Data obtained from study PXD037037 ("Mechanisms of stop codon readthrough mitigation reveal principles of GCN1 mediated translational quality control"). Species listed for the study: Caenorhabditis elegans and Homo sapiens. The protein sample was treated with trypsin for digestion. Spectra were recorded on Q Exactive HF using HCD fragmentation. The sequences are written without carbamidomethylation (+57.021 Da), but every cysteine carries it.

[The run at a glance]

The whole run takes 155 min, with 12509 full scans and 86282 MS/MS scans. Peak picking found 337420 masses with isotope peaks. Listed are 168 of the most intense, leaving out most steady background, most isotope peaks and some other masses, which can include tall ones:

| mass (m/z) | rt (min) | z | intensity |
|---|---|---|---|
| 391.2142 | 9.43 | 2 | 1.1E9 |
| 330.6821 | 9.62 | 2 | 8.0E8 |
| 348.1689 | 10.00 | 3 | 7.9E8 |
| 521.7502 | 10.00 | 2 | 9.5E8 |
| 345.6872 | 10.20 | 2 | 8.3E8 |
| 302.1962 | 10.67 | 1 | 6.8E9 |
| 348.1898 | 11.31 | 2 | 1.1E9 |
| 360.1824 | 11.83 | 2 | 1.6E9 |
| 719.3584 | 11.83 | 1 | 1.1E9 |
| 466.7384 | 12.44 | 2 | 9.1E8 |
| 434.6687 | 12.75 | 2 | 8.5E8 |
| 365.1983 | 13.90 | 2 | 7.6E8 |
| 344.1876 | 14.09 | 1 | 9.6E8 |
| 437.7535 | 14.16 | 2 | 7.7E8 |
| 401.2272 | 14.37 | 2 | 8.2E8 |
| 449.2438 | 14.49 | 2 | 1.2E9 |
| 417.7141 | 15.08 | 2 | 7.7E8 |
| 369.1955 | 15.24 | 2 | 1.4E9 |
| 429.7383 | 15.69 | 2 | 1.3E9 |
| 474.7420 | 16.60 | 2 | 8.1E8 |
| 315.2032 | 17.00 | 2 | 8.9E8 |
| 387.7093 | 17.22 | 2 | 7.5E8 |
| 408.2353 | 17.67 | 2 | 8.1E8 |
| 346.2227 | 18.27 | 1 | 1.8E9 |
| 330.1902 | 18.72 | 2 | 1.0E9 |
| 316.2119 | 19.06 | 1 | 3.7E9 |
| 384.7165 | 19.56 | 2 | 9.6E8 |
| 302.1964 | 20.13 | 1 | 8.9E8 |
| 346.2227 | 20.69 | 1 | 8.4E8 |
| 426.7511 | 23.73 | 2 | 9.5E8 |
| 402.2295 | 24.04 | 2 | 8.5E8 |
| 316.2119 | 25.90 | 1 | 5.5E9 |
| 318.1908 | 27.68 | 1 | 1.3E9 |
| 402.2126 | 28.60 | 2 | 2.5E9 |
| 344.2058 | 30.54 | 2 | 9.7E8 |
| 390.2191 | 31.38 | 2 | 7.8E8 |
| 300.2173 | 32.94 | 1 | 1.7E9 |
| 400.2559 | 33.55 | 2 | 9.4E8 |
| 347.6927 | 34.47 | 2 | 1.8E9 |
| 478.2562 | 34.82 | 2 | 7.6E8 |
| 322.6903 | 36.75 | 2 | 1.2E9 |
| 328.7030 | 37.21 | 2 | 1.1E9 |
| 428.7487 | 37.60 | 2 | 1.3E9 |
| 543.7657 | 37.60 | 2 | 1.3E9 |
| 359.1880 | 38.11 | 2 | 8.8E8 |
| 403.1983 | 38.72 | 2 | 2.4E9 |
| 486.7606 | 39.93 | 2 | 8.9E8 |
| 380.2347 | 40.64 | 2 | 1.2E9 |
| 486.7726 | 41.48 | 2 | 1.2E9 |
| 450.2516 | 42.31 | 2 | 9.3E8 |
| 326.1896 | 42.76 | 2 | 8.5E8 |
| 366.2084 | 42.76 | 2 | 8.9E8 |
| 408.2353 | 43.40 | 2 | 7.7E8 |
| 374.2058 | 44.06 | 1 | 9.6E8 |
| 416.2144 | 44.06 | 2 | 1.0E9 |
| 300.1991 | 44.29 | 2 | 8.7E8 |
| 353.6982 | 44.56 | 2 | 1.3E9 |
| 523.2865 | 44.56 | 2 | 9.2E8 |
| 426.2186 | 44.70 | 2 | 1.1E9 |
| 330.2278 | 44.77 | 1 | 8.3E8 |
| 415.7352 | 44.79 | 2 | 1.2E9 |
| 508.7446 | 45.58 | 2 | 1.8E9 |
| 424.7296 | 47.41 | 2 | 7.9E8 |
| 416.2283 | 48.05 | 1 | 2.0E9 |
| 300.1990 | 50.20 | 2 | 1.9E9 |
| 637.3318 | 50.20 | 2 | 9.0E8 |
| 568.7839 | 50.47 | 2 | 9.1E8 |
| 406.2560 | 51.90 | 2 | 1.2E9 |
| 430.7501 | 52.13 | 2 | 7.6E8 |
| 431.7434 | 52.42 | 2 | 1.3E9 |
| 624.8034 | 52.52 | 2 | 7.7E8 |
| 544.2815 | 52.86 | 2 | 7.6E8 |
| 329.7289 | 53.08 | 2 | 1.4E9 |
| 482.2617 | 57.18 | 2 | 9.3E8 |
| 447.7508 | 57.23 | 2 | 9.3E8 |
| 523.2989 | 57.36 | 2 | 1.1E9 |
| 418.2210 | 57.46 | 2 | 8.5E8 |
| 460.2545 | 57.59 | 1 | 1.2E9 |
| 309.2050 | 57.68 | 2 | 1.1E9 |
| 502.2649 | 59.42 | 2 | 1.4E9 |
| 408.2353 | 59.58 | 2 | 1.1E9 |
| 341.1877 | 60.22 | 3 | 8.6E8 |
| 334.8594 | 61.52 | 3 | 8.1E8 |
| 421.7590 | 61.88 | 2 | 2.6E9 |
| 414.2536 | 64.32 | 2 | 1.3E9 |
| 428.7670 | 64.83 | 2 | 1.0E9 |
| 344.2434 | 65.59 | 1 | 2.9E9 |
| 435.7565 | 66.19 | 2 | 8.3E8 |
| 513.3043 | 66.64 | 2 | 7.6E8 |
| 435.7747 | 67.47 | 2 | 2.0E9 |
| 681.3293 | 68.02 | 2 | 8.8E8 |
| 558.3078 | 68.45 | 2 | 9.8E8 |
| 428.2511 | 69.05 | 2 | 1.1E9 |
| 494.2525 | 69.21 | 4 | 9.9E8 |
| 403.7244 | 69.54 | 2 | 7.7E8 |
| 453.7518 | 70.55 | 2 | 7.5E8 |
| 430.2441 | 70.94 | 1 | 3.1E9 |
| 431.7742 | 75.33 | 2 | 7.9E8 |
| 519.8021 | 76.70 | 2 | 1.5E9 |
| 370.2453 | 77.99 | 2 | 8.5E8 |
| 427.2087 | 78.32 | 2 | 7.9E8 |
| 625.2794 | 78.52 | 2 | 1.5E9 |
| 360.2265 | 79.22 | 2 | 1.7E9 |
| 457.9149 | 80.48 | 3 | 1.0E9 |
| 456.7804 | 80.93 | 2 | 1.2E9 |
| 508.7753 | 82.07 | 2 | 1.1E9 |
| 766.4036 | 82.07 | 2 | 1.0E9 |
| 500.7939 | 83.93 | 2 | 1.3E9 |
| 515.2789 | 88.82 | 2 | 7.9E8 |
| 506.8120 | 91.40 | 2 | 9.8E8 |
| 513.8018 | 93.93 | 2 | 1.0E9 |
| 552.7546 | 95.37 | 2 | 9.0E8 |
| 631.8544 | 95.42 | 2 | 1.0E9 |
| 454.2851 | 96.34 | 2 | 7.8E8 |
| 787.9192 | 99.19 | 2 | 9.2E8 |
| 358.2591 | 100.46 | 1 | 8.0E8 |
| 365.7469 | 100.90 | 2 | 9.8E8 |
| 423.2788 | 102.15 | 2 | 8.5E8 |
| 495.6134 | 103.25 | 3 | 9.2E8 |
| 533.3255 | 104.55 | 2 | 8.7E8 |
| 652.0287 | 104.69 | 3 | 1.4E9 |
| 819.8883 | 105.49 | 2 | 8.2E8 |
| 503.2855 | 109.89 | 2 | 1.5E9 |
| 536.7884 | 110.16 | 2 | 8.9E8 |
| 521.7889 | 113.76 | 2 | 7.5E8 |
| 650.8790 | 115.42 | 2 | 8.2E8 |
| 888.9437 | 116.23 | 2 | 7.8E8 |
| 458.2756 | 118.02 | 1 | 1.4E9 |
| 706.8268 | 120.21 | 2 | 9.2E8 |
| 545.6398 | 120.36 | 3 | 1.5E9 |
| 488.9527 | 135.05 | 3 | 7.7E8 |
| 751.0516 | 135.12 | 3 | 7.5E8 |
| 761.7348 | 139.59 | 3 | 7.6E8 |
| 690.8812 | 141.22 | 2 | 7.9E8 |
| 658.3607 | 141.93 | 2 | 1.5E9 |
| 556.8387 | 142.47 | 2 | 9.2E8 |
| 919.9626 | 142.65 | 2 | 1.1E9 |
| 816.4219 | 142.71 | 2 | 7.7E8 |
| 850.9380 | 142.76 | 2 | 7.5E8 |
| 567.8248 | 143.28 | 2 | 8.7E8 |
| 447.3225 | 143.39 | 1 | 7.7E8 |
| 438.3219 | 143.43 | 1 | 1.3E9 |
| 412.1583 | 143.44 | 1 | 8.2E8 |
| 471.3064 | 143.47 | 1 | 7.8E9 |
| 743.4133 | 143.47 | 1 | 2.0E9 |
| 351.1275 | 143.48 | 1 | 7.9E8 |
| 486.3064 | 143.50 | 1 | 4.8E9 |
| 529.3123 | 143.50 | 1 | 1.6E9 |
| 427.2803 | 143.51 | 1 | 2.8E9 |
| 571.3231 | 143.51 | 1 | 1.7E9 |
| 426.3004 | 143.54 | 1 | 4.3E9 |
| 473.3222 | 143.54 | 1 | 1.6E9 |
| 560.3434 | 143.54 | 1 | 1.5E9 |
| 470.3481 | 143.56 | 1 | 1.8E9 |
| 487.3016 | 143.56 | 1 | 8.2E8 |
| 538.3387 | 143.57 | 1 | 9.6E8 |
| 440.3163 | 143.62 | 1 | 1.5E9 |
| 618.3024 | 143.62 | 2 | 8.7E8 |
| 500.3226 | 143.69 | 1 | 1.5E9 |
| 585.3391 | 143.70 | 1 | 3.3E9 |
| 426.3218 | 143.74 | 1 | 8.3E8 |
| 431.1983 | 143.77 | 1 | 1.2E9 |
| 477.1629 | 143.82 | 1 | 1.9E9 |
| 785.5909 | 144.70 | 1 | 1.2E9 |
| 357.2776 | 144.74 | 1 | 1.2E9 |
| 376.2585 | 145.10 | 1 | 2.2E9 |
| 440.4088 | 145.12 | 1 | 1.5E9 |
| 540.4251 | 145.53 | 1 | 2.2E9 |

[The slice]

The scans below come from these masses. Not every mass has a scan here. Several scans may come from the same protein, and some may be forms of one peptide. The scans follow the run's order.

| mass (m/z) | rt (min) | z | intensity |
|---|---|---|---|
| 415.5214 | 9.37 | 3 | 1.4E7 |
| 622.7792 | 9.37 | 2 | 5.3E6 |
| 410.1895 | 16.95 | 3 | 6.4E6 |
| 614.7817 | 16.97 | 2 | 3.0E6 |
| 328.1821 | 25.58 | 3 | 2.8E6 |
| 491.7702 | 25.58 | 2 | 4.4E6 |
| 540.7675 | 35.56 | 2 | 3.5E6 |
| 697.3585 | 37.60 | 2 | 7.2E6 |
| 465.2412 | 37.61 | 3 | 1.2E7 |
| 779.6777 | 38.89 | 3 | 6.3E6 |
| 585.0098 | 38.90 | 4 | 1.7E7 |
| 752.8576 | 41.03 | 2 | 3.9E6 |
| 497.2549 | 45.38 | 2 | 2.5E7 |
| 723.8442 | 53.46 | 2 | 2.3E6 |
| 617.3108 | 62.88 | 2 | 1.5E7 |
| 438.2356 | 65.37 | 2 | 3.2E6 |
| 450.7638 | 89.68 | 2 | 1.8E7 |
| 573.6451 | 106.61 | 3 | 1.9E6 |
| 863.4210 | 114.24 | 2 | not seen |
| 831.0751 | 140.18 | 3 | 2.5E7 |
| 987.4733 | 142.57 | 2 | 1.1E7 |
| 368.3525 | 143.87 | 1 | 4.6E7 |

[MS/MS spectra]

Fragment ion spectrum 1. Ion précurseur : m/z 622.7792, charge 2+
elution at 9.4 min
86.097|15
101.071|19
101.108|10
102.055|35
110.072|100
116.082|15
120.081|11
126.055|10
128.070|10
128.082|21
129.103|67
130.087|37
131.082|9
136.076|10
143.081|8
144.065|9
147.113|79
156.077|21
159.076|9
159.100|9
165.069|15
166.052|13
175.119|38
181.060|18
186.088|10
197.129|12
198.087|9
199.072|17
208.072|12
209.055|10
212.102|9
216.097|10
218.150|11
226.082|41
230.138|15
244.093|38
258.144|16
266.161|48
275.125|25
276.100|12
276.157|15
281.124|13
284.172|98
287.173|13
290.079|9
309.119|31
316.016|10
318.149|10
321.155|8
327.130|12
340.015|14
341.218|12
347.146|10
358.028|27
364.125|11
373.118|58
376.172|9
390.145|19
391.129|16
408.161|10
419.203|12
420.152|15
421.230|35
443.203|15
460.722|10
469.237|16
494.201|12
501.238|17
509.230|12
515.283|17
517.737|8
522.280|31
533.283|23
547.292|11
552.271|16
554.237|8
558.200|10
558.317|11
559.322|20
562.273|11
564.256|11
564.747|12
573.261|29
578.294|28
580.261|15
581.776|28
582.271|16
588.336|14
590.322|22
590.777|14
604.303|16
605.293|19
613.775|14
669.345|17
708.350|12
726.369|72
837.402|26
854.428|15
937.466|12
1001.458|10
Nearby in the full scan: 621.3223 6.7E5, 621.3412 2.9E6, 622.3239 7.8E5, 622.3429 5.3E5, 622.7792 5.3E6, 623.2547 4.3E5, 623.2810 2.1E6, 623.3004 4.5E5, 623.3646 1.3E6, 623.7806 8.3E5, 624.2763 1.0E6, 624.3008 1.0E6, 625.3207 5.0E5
First choice: ENM[Oxidation]QGFTHHK (0.99)
Source protein: Fungal lipase-type domain-containing protein (CELE_T21H3.1, H2KZV5)
Fragment ions: immonium Q at 101.071, immonium K at 101.108, a1 at 102.055, immonium H at 110.072, immonium F at 120.081, y1-H2O at 129.103, y1-NH3 at 130.087, y1 at 147.113, a2 at 216.097, b2-H2O at 226.082, b2 at 244.093, y2-H2O at 266.161, y2 at 284.172, b3-CH4SO at 327.130, b3-H2O at 373.118, internal-THH at 376.172, internal-NM[Oxidation]Q at 390.145, b3 at 391.129, y7-NH3++ at 419.203, y3 at 421.230, internal-GFTH at 443.203, y8-CH4SO++ at 469.237, y8++ at 501.238, y4 at 522.280, b5-H2O at 558.200, prec-CH4SO++ at 590.777, prec-H2O++ at 613.775, y5 at 669.345, y6 at 726.369, y7-NH3 at 837.402, y7 at 854.428, y8-CH4SO at 937.466, y8 at 1001.458

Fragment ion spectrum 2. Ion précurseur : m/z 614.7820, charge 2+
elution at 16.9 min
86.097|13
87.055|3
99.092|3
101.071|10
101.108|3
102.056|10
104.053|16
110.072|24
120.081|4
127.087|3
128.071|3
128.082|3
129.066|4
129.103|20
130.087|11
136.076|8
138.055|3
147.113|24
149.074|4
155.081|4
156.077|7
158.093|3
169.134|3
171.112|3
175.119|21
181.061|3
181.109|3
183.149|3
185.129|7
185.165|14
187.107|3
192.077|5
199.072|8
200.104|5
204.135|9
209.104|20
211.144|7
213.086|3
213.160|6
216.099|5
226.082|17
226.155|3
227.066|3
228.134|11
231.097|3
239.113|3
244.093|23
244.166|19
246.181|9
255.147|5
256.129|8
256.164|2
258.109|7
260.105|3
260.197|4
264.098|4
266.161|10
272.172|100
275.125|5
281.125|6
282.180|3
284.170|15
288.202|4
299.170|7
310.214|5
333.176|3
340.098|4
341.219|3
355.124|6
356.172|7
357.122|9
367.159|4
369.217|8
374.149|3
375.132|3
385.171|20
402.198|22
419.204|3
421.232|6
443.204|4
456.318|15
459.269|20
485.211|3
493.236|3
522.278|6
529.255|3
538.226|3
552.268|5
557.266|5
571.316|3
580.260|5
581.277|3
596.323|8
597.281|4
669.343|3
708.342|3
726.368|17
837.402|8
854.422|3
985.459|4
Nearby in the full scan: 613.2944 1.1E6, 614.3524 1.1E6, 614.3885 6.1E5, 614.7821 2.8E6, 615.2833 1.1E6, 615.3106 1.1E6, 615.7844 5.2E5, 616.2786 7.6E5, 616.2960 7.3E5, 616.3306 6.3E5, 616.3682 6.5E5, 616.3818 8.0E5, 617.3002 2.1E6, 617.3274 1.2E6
Against scan 1, the neutral mass is about 15.99 Da lighter. Recurring here: scan 1's b2, y1, y2, y3, y4, y5, y6 and y7. Moved by the same mass, divided by the ion's charge: that scan's b3 to 375.132, y8 to 985.459, y8++ to 493.236.
First choice: ENMQGFTHHK (0.99)
Source protein: Fungal lipase-type domain-containing protein (CELE_T21H3.1, H2KZV5)
Fragment ions: immonium N at 87.055, immonium Q at 101.071, immonium K at 101.108, a1 at 102.056, immonium M at 104.053, immonium H at 110.072, immonium F at 120.081, y1-H2O at 129.103, y1-NH3 at 130.087, y1 at 147.113, a2 at 216.099, b2-H2O at 226.082, b2-NH3 at 227.066, b2 at 244.093, y2-H2O at 266.161, y2 at 284.170, b3-H2O at 357.122, internal-NMQ at 374.149, b3 at 375.132, y7-NH3++ at 419.204, y3 at 421.232, internal-GFTH at 443.204, y8++ at 493.236, y4 at 522.278, y5 at 669.343, y6 at 726.368, y7-NH3 at 837.402, y7 at 854.422, y8 at 985.459

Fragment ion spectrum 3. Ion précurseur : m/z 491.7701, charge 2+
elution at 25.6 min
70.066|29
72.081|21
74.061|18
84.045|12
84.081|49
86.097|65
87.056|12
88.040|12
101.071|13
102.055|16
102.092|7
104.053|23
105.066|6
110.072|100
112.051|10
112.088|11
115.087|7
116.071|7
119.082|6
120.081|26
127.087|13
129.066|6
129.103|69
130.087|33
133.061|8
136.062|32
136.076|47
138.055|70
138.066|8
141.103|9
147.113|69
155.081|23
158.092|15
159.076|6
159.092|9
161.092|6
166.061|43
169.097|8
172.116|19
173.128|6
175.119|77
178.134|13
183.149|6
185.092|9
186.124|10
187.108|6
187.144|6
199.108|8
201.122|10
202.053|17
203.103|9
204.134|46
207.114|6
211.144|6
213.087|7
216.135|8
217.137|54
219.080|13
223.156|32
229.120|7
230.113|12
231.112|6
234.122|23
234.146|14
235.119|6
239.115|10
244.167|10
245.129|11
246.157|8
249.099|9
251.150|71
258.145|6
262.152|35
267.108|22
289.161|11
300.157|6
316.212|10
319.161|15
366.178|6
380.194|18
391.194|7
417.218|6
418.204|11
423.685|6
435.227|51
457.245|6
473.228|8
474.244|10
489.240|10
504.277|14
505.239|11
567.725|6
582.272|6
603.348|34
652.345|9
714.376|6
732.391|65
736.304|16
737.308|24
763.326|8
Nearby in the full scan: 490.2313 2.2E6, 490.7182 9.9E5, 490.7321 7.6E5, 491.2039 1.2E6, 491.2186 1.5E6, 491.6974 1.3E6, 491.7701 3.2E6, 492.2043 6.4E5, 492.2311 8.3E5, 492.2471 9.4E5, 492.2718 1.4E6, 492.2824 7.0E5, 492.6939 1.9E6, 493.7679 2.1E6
First choice: LHEVIESR (0.99)
Source protein: NADAR domain-containing protein (sna-3, Q9GYR5)
Fragment ions: immonium V at 72.081, immonium E-H2O at 84.045, immonium L/I at 86.097, immonium E at 102.055, immonium H at 110.072, immonium R-NH3 at 112.088, y1-NH3 at 158.092, y1 at 175.119, a2 at 223.156, y2-NH3 at 245.129, b2 at 251.150, y2 at 262.152, internal-HEV at 366.178, b3 at 380.194, y3 at 391.194, y7++ at 435.227, y4 at 504.277, y5 at 603.348, y6-H2O at 714.376, y6 at 732.391

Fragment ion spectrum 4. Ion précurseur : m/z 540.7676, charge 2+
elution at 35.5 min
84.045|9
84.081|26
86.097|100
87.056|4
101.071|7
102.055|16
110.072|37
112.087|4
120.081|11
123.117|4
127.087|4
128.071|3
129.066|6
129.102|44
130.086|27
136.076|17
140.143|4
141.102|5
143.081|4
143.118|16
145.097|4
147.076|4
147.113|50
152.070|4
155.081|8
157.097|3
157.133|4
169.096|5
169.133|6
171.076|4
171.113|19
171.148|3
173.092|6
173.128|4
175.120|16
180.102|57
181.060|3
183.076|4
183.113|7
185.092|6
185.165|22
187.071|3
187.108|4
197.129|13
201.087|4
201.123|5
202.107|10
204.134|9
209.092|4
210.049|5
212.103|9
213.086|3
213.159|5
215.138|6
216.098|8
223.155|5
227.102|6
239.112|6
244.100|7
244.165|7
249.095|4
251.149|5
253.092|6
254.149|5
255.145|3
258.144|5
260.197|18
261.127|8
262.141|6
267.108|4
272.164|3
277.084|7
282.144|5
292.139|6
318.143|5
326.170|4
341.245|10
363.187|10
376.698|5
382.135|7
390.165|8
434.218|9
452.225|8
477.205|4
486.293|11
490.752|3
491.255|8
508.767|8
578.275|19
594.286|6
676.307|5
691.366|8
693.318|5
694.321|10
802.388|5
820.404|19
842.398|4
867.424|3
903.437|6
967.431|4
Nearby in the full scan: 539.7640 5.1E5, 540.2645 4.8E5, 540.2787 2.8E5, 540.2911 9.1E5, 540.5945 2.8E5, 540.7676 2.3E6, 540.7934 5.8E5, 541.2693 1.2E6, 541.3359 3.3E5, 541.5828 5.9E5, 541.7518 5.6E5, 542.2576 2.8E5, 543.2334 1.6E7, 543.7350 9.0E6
First choice: IM[Oxidation]ELSGATDK (0.99)
Source protein: Delta(24)-sterol reductase (CELE_Y7A5A.1, Q9XVZ2)
Fragment ions: immonium E-H2O at 84.045, immonium K-NH3 at 84.081, immonium L/I at 86.097, immonium E at 102.055, y1-H2O at 129.102, y1-NH3 at 130.086, y1 at 147.113, b2-CH4SO at 197.129, internal-SGA at 216.098, internal-LSG at 258.144, b2 at 261.127, y2 at 262.141, b3-CH4SO at 326.170, y3 at 363.187, b3 at 390.165, y4 at 434.218, y5 at 491.255, prec-CH4SO++ at 508.767, y6 at 578.275, y7 at 691.366, y8-H2O at 802.388, y8 at 820.404, y9-CH4SO at 903.437, y9 at 967.431

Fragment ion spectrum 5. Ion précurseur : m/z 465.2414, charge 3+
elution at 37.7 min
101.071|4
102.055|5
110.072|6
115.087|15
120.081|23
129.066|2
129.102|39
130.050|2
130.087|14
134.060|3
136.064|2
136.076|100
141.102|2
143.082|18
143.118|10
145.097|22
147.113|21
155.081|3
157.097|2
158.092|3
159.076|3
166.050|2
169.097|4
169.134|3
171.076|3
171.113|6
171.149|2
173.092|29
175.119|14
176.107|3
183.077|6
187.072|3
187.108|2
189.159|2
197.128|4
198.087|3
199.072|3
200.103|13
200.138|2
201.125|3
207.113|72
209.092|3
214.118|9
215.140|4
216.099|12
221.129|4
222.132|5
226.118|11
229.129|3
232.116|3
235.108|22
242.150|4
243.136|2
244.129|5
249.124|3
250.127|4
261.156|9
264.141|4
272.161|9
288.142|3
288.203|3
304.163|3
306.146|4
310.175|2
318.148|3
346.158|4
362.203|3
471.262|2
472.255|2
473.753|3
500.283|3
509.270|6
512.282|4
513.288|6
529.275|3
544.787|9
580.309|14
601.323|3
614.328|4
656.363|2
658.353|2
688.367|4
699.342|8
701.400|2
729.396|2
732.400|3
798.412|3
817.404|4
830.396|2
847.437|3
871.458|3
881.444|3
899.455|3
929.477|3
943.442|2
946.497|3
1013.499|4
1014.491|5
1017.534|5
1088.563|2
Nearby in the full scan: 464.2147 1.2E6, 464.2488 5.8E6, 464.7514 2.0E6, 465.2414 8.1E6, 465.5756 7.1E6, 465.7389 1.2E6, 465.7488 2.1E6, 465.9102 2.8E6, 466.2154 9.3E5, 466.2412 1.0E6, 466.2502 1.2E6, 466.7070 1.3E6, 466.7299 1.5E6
First choice: AYAAAVDRDVTNK (0.99)
Source protein: Fungal lipase-type domain-containing protein (CELE_T21H3.1, H2KZV5)
Fragment ions: internal-AA-CO at 115.087, y1-H2O at 129.102, y1-NH3 at 130.087, immonium Y at 136.076, internal-AA at 143.082, internal-AV-CO at 143.118, y1 at 147.113, internal-AV at 171.113, y3-NH3++ at 173.092, internal-TN-H2O at 198.087, internal-VT at 201.125, a2 at 207.113, internal-AAA at 214.118, internal-TN at 216.099, y4-H2O++ at 222.132, b2 at 235.108, internal-AAV at 242.150, y2-NH3 at 244.129, y2 at 261.156, b3 at 306.146, y3 at 362.203, internal-RDVT at 472.255, y8++ at 473.753, y9++ at 509.270, b6-H2O at 529.275, y10++ at 544.787, y11++ at 580.309, y6 at 732.400, y7-NH3 at 830.396, y8-NH3 at 929.477, y8 at 946.497, y9 at 1017.534, y10 at 1088.563

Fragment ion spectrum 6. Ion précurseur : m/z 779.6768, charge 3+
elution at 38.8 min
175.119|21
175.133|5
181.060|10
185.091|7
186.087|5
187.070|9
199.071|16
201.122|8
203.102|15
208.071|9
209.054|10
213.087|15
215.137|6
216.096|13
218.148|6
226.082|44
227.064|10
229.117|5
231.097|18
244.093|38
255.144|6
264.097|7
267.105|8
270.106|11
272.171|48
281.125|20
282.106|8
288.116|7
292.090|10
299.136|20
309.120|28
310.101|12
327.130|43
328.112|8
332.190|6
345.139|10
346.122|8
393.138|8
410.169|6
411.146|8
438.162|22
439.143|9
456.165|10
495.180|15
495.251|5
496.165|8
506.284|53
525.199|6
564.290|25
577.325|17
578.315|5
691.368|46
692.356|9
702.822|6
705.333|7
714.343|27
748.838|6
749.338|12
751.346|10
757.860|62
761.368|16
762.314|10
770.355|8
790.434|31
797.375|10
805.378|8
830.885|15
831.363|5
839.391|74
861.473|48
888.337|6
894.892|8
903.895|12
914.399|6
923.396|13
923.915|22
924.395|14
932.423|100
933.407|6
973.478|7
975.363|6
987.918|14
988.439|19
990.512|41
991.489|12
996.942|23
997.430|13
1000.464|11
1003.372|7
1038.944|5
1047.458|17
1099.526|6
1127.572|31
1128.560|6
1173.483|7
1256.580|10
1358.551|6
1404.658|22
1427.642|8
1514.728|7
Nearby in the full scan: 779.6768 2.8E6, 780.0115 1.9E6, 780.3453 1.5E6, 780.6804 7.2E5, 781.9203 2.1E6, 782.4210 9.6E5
First choice: ENTEGEYSGNEHEAVNAPHPR (0.99)
Source protein: Isocitrate dehydrogenase [NAD] subunit, mitochondrial (idhg-1, Q20049)
Fragment ions: y1 at 175.119, internal-NA at 186.087, internal-EG at 187.070, internal-TE-CO at 203.102, internal-TE-H2O at 213.087, a2 at 216.096, b2-H2O at 226.082, b2-NH3 at 227.064, internal-TE at 231.097, b2 at 244.093, y2-NH3 at 255.144, y2 at 272.171, b3-H2O at 327.130, b3-NH3 at 328.112, b3 at 345.139, y4 at 506.284, y10++ at 564.290, y5 at 577.325, y6 at 691.368, y13-H2O++ at 705.333, y13++ at 714.343, y14-NH3++ at 749.338, y14++ at 757.860, y7 at 790.434, y15-NH3++ at 830.885, y15++ at 839.391, y8 at 861.473, y17-NH3++ at 923.915, y17++ at 932.423, y9-NH3 at 973.478, y18-NH3++ at 988.439, y9 at 990.512, y18++ at 996.942, y19-NH3++ at 1038.944, y19++ at 1047.458, y10 at 1127.572, y14 at 1514.728

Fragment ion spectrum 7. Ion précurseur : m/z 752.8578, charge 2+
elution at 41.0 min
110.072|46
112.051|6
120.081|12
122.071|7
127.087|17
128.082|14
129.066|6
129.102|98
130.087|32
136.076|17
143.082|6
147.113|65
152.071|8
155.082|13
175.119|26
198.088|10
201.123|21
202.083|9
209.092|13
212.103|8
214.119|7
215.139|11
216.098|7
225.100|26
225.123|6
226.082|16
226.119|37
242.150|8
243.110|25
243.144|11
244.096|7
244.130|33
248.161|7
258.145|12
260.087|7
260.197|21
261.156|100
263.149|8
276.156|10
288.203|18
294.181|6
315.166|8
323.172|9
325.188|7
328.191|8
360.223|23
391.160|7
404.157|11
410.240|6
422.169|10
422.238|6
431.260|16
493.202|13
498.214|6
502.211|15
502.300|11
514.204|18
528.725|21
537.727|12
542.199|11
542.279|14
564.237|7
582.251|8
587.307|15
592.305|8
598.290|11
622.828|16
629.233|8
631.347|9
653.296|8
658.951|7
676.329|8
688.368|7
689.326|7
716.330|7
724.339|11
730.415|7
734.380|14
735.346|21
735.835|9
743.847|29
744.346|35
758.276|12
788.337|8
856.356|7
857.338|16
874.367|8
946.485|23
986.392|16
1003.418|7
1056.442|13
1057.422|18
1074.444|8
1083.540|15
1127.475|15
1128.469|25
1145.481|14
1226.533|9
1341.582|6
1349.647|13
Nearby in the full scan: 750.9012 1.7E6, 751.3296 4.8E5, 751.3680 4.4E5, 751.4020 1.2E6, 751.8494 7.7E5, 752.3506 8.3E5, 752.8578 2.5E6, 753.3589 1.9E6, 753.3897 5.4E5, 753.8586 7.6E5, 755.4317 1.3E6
First choice: no confident match

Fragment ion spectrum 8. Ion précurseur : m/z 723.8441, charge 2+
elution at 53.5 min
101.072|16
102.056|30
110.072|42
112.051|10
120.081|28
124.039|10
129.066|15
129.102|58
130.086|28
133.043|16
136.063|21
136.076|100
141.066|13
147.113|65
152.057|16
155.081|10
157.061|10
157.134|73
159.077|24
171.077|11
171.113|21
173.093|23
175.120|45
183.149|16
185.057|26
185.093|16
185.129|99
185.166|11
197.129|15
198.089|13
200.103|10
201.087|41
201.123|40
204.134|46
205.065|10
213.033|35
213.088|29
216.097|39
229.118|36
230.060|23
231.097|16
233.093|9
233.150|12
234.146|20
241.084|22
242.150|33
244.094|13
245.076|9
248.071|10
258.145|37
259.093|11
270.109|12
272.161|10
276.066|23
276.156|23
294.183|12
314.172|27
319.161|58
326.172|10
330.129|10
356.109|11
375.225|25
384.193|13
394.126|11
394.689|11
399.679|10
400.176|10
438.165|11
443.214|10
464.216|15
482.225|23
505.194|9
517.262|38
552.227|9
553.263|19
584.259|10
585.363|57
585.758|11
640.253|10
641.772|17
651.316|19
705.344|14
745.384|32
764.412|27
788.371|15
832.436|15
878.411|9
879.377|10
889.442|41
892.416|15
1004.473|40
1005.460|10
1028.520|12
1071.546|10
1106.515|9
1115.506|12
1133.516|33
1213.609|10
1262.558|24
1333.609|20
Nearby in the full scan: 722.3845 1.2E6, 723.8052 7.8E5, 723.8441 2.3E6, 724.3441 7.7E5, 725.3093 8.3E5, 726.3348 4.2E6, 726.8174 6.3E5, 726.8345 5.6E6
First choice: IAEEDGSCPIVEK (0.99)
Source protein: Beta-1,4-N-acetylgalactosaminyltransferase (CELE_W02B12.11, G5EGS9)
Fragment ions: immonium E at 102.056, y1-H2O at 129.102, y1-NH3 at 130.086, immonium C(cam) at 133.043, y1 at 147.113, a2 at 157.134, b2 at 185.129, y2-H2O at 258.145, y2 at 276.156, b3 at 314.172, internal-AEE at 330.129, y3 at 375.225, b4 at 443.214, y5 at 585.363, y8 at 889.442, y9 at 1004.473, y10-H2O at 1115.506, y10 at 1133.516, y11 at 1262.558

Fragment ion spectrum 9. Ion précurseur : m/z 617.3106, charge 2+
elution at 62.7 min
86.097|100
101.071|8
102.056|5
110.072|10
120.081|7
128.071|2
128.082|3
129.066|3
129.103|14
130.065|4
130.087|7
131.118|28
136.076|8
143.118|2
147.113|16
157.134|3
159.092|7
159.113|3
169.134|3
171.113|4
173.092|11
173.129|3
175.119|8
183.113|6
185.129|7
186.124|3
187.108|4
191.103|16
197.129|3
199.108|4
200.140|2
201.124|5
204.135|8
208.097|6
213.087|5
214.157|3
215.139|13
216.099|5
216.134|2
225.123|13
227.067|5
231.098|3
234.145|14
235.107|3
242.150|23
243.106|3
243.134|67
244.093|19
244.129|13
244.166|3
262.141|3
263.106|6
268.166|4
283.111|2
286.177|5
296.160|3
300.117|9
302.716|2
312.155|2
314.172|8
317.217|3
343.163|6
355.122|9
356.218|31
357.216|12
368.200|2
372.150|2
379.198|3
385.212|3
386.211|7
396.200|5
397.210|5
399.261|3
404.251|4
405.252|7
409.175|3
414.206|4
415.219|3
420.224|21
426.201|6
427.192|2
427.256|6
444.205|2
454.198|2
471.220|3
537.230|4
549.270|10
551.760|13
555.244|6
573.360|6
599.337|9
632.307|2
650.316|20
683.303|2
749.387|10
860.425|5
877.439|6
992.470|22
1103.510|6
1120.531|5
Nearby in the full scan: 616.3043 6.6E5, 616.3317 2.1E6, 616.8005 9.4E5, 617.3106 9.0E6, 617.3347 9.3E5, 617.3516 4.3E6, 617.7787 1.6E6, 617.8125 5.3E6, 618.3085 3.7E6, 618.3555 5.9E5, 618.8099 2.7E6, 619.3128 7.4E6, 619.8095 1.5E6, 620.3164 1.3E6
First choice: IQDQVTEWSK (0.99)
Source protein: Delta(24)-sterol reductase (CELE_Y7A5A.1, Q9XVZ2)
Fragment ions: immonium L/I at 86.097, immonium Q at 101.071, immonium E at 102.056, y1-H2O at 129.103, y1-NH3 at 130.087, y1 at 147.113, immonium W at 159.092, a2 at 214.157, y2-H2O at 216.134, b2-NH3 at 225.123, y2 at 234.145, b2 at 242.150, internal-DQV at 343.163, internal-QDQ at 372.150, y3 at 420.224, internal-QDQV at 471.220, y4 at 549.270, y9-H2O++ at 551.760, y5-H2O at 632.307, y5 at 650.316, y6 at 749.387, y7-NH3 at 860.425, y7 at 877.439, y8 at 992.470, y9-NH3 at 1103.510, y9 at 1120.531

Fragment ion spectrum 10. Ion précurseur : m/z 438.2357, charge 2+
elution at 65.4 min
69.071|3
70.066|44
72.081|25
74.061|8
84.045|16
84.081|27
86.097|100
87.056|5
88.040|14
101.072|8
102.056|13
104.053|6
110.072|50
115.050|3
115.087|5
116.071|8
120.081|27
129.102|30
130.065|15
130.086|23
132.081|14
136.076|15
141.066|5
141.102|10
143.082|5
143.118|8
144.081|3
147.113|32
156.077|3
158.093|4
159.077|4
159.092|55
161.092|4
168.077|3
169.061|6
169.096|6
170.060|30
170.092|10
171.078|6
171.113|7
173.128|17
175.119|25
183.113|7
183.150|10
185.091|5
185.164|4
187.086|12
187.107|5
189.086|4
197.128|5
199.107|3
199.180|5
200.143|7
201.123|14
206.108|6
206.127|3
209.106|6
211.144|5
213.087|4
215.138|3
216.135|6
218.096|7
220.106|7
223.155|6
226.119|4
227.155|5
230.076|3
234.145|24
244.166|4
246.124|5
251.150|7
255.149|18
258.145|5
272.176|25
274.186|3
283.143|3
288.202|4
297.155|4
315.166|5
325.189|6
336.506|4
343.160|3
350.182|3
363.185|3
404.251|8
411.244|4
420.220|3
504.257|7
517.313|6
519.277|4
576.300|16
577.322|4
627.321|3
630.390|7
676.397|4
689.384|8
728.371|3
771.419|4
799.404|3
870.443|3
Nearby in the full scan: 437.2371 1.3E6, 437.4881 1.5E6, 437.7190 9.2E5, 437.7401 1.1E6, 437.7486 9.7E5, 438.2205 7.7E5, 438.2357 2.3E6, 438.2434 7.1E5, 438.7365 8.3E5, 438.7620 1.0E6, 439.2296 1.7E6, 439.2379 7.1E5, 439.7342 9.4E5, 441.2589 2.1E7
First choice: WIGDGISK (0.99)
Source protein: Chloride channel protein (clh-5, G5EGT4)
Fragment ions: immonium K-NH3 at 84.081, immonium L/I at 86.097, immonium D at 88.040, y1-H2O at 129.102, y1-NH3 at 130.086, y1 at 147.113, immonium W at 159.092, y2-H2O at 216.135, internal-GDG at 230.076, y2 at 234.145, internal-GIS at 258.145, a2 at 272.176, internal-IGDG at 343.160, y4 at 404.251, y5 at 519.277, y6 at 576.300, y7 at 689.384
Apparently also in the isolation window: EGSWAPLHAATSEHVR (4+, m/z 437.72): y1 at 175.119, y2 at 274.186, y3 at 411.244, y5 at 627.321, y6 at 728.371, y7 at 799.404, y8 at 870.443

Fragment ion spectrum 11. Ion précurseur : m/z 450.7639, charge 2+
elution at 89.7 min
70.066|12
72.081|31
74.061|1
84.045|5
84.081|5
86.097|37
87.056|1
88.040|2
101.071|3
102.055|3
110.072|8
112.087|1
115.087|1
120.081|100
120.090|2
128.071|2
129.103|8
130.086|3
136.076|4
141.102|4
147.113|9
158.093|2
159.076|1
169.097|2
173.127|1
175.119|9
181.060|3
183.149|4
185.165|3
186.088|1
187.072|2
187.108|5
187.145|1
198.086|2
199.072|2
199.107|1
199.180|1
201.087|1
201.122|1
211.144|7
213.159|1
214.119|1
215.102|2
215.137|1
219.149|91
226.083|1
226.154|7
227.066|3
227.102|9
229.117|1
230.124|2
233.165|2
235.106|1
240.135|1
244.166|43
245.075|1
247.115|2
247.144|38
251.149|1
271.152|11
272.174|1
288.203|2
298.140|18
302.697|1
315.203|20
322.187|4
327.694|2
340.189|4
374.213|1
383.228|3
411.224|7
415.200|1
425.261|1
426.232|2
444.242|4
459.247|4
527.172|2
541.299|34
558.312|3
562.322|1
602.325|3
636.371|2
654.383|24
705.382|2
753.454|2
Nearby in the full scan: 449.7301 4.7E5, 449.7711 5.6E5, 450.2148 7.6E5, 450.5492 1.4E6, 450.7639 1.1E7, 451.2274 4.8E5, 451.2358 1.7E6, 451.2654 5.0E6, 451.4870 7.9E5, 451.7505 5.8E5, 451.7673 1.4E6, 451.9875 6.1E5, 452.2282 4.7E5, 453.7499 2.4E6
First choice: FVLPEAPK (0.99)
Source protein: Fungal lipase-type domain-containing protein (CELE_T21H3.1, H2KZV5)
Fragment ions: immonium P at 70.066, immonium V at 72.081, immonium E-H2O at 84.045, immonium K-NH3 at 84.081, immonium L/I at 86.097, immonium E at 102.055, immonium F at 120.081, y1-H2O at 129.103, y1-NH3 at 130.086, internal-AP-CO at 141.102, y1 at 147.113, internal-AP at 169.097, internal-LP-CO at 183.149, internal-VL-CO at 185.165, internal-PE-CO at 199.107, internal-EA at 201.087, internal-LP at 211.144, internal-VL at 213.159, a2 at 219.149, y2-H2O at 226.154, internal-PE at 227.102, y2 at 244.166, b2 at 247.144, y5++ at 271.152, internal-PEA at 298.140, y3 at 315.203, y6++ at 327.694, internal-LPE at 340.189, internal-LPEA at 411.224, y4-H2O at 426.232, y4 at 444.242, y5 at 541.299, y6-H2O at 636.371, y6 at 654.383, y7 at 753.454

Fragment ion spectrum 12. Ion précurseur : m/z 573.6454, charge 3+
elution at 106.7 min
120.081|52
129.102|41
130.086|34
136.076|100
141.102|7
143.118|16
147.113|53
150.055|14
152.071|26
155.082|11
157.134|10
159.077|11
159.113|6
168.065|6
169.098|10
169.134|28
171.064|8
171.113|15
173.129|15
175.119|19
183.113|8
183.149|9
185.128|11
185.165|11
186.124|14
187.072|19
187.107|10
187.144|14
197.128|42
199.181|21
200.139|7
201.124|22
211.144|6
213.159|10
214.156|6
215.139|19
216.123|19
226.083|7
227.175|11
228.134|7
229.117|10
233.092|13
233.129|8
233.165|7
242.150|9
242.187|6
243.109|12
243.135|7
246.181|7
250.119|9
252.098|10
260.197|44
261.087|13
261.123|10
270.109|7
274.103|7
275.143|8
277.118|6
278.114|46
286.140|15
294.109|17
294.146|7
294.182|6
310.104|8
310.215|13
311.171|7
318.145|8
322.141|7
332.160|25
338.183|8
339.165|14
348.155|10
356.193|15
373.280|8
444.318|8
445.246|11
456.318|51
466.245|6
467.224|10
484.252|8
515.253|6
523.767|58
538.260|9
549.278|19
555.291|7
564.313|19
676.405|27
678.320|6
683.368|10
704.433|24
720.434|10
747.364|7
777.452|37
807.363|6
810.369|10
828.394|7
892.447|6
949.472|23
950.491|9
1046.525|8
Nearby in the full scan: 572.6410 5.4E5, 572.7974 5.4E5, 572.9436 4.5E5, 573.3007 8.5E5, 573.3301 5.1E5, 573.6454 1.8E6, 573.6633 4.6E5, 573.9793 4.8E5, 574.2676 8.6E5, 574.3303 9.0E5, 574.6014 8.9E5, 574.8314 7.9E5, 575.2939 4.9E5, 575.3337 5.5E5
First choice: no peptide assigned

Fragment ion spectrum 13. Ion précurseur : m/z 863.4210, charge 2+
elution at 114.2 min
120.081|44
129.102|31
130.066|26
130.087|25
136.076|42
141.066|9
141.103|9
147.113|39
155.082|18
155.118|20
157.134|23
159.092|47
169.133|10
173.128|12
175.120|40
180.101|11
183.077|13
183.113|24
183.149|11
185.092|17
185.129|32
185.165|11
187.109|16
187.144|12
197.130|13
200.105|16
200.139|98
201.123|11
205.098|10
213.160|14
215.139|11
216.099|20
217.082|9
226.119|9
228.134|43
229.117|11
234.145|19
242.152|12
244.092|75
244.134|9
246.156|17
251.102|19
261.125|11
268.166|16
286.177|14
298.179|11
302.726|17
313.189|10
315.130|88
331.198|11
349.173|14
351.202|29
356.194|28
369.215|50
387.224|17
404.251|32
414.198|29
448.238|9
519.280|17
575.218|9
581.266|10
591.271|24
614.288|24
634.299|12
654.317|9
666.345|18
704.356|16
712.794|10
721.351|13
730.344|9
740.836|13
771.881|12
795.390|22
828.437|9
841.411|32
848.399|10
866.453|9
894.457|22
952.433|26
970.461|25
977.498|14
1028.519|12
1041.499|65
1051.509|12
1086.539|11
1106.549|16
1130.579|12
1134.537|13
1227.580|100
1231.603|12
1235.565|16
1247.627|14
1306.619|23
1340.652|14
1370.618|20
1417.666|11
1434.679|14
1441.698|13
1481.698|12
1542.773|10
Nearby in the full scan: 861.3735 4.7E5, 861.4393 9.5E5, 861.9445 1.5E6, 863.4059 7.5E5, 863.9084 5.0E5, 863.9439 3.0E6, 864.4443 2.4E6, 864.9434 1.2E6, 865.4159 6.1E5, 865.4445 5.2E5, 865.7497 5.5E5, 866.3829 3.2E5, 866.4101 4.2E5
First choice: NEAVIM[Oxidation]VGNFADVDSK via the M+1 peak (0.90)
Source protein: Delta(24)-sterol reductase (CELE_Y7A5A.1, Q9XVZ2)
Fragment ions: immonium F at 120.081, y1-H2O at 129.102, y1-NH3 at 130.087, y1 at 147.113, a2 at 216.099, y2 at 234.145, b2 at 244.092, b3 at 315.130, y3 at 349.173, b4 at 414.198, y4 at 448.238, y11-NH3++ at 591.271, y6 at 634.299, y9 at 952.433, y10 at 1051.509, y11-CH4SO at 1134.537, y12-CH4SO at 1247.627

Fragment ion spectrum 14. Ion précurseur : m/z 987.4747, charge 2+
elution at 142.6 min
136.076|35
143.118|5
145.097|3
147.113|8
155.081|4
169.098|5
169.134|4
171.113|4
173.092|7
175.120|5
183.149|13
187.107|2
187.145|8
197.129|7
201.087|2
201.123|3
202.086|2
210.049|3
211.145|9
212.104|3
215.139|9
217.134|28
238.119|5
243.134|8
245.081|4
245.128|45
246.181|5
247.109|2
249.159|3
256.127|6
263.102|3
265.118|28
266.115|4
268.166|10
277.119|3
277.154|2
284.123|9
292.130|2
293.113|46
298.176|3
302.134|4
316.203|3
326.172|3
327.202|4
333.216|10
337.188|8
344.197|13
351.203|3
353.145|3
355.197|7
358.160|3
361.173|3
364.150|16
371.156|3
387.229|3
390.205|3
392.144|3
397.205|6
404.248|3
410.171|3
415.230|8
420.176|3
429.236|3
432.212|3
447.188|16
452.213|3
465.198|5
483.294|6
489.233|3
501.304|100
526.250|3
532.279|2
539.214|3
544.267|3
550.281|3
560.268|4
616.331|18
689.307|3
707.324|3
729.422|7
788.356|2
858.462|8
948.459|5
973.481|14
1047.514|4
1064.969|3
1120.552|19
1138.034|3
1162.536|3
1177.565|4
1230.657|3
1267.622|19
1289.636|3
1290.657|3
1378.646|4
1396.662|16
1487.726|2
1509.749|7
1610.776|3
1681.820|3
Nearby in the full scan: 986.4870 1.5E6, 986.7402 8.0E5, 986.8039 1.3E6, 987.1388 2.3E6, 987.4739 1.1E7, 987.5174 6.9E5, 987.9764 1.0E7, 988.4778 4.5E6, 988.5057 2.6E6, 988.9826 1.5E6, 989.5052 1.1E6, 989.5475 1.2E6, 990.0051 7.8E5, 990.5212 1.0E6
First choice: YEATLEFFDEIDPASVK (0.99)
Source protein: Co-chaperone protein daf-41 (daf-41, Q23280)
Fragment ions: immonium Y at 136.076, internal-AT-CO at 145.097, y1 at 147.113, internal-AT-H2O at 155.081, internal-PA at 169.098, internal-AT at 173.092, internal-SV at 187.107, internal-TL-CO at 187.145, internal-TL-H2O at 197.129, internal-EA at 201.087, internal-TL at 215.139, internal-PAS-H2O at 238.119, internal-LE at 243.134, y2 at 246.181, internal-PAS at 256.127, internal-FD at 263.102, a2 at 265.118, internal-EF at 277.119, internal-DPA at 284.123, b2 at 293.113, internal-EAT at 302.134, internal-IDP at 326.172, y3 at 333.216, internal-PASV at 355.197, internal-DEI at 358.160, b3 at 364.150, internal-DPAS at 371.156, internal-LEF at 390.205, internal-FDE at 392.144, internal-IDPA at 397.205, y4 at 404.248, internal-FFD at 410.171, b4-H2O at 447.188, b4 at 465.198, y5-H2O at 483.294, y5 at 501.304, internal-EFFD at 539.214, b5-H2O at 560.268, y6 at 616.331, b6 at 707.324, y7 at 729.422, y8 at 858.462, y9 at 973.481, y10 at 1120.552, y11 at 1267.622, y12-H2O at 1378.646, y12 at 1396.662, y13 at 1509.749, y15 at 1681.820

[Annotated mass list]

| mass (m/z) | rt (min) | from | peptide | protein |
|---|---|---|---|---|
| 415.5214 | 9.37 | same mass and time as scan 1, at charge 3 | ENM[Oxidation]QGFTHHK | Fungal lipase-type domain-containing protein (H2KZV5) |
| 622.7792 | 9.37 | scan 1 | ENM[Oxidation]QGFTHHK | Fungal lipase-type domain-containing protein (H2KZV5) |
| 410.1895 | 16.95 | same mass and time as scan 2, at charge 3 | ENMQGFTHHK | Fungal lipase-type domain-containing protein (H2KZV5) |
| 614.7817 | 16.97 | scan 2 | ENMQGFTHHK | Fungal lipase-type domain-containing protein (H2KZV5) |
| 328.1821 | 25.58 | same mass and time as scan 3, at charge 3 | LHEVIESR | sna-3 |
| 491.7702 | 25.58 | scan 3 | LHEVIESR | sna-3 |
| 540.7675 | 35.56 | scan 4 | IM[Oxidation]ELSGATDK | Delta(24)-sterol reductase (Q9XVZ2) |
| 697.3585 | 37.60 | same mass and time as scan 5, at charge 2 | AYAAAVDRDVTNK | Fungal lipase-type domain-containing protein (H2KZV5) |
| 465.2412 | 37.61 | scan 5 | AYAAAVDRDVTNK | Fungal lipase-type domain-containing protein (H2KZV5) |
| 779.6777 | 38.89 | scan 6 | ENTEGEYSGNEHEAVNAPHPR | idhg-1 |
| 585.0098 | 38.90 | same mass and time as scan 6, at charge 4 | ENTEGEYSGNEHEAVNAPHPR | idhg-1 |
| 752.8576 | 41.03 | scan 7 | unknown | - |
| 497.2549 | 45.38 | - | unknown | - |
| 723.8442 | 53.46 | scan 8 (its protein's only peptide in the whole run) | IAEEDGSCPIVEK | Beta-1,4-N-acetylgalactosaminyltransferase (G5EGS9) (rests on one peptide) |
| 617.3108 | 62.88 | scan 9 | IQDQVTEWSK | Delta(24)-sterol reductase (Q9XVZ2) |
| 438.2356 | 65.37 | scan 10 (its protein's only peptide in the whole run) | WIGDGISK | clh-5 (rests on one peptide) |
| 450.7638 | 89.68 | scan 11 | FVLPEAPK | Fungal lipase-type domain-containing protein (H2KZV5) |
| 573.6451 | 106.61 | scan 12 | unknown | - |
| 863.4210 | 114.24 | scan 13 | NEAVIM[Oxidation]VGNFADVDSK via the M+1 peak | Delta(24)-sterol reductase (Q9XVZ2) |
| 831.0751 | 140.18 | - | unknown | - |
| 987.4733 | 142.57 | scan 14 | YEATLEFFDEIDPASVK | daf-41 |
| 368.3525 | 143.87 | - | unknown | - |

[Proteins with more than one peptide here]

- Scans 1, 2, 5 and 11: 3 peptides of Fungal lipase-type domain-containing protein (CELE_T21H3.1, H2KZV5). These scans cover residues 17-24, 209-221 and 237-246 of its 305 residues.
- Scans 4, 9 and 13: 3 peptides of Delta(24)-sterol reductase (CELE_Y7A5A.1, Q9XVZ2). These scans cover residues 60-69, 243-252 and 268-283 of its 538 residues.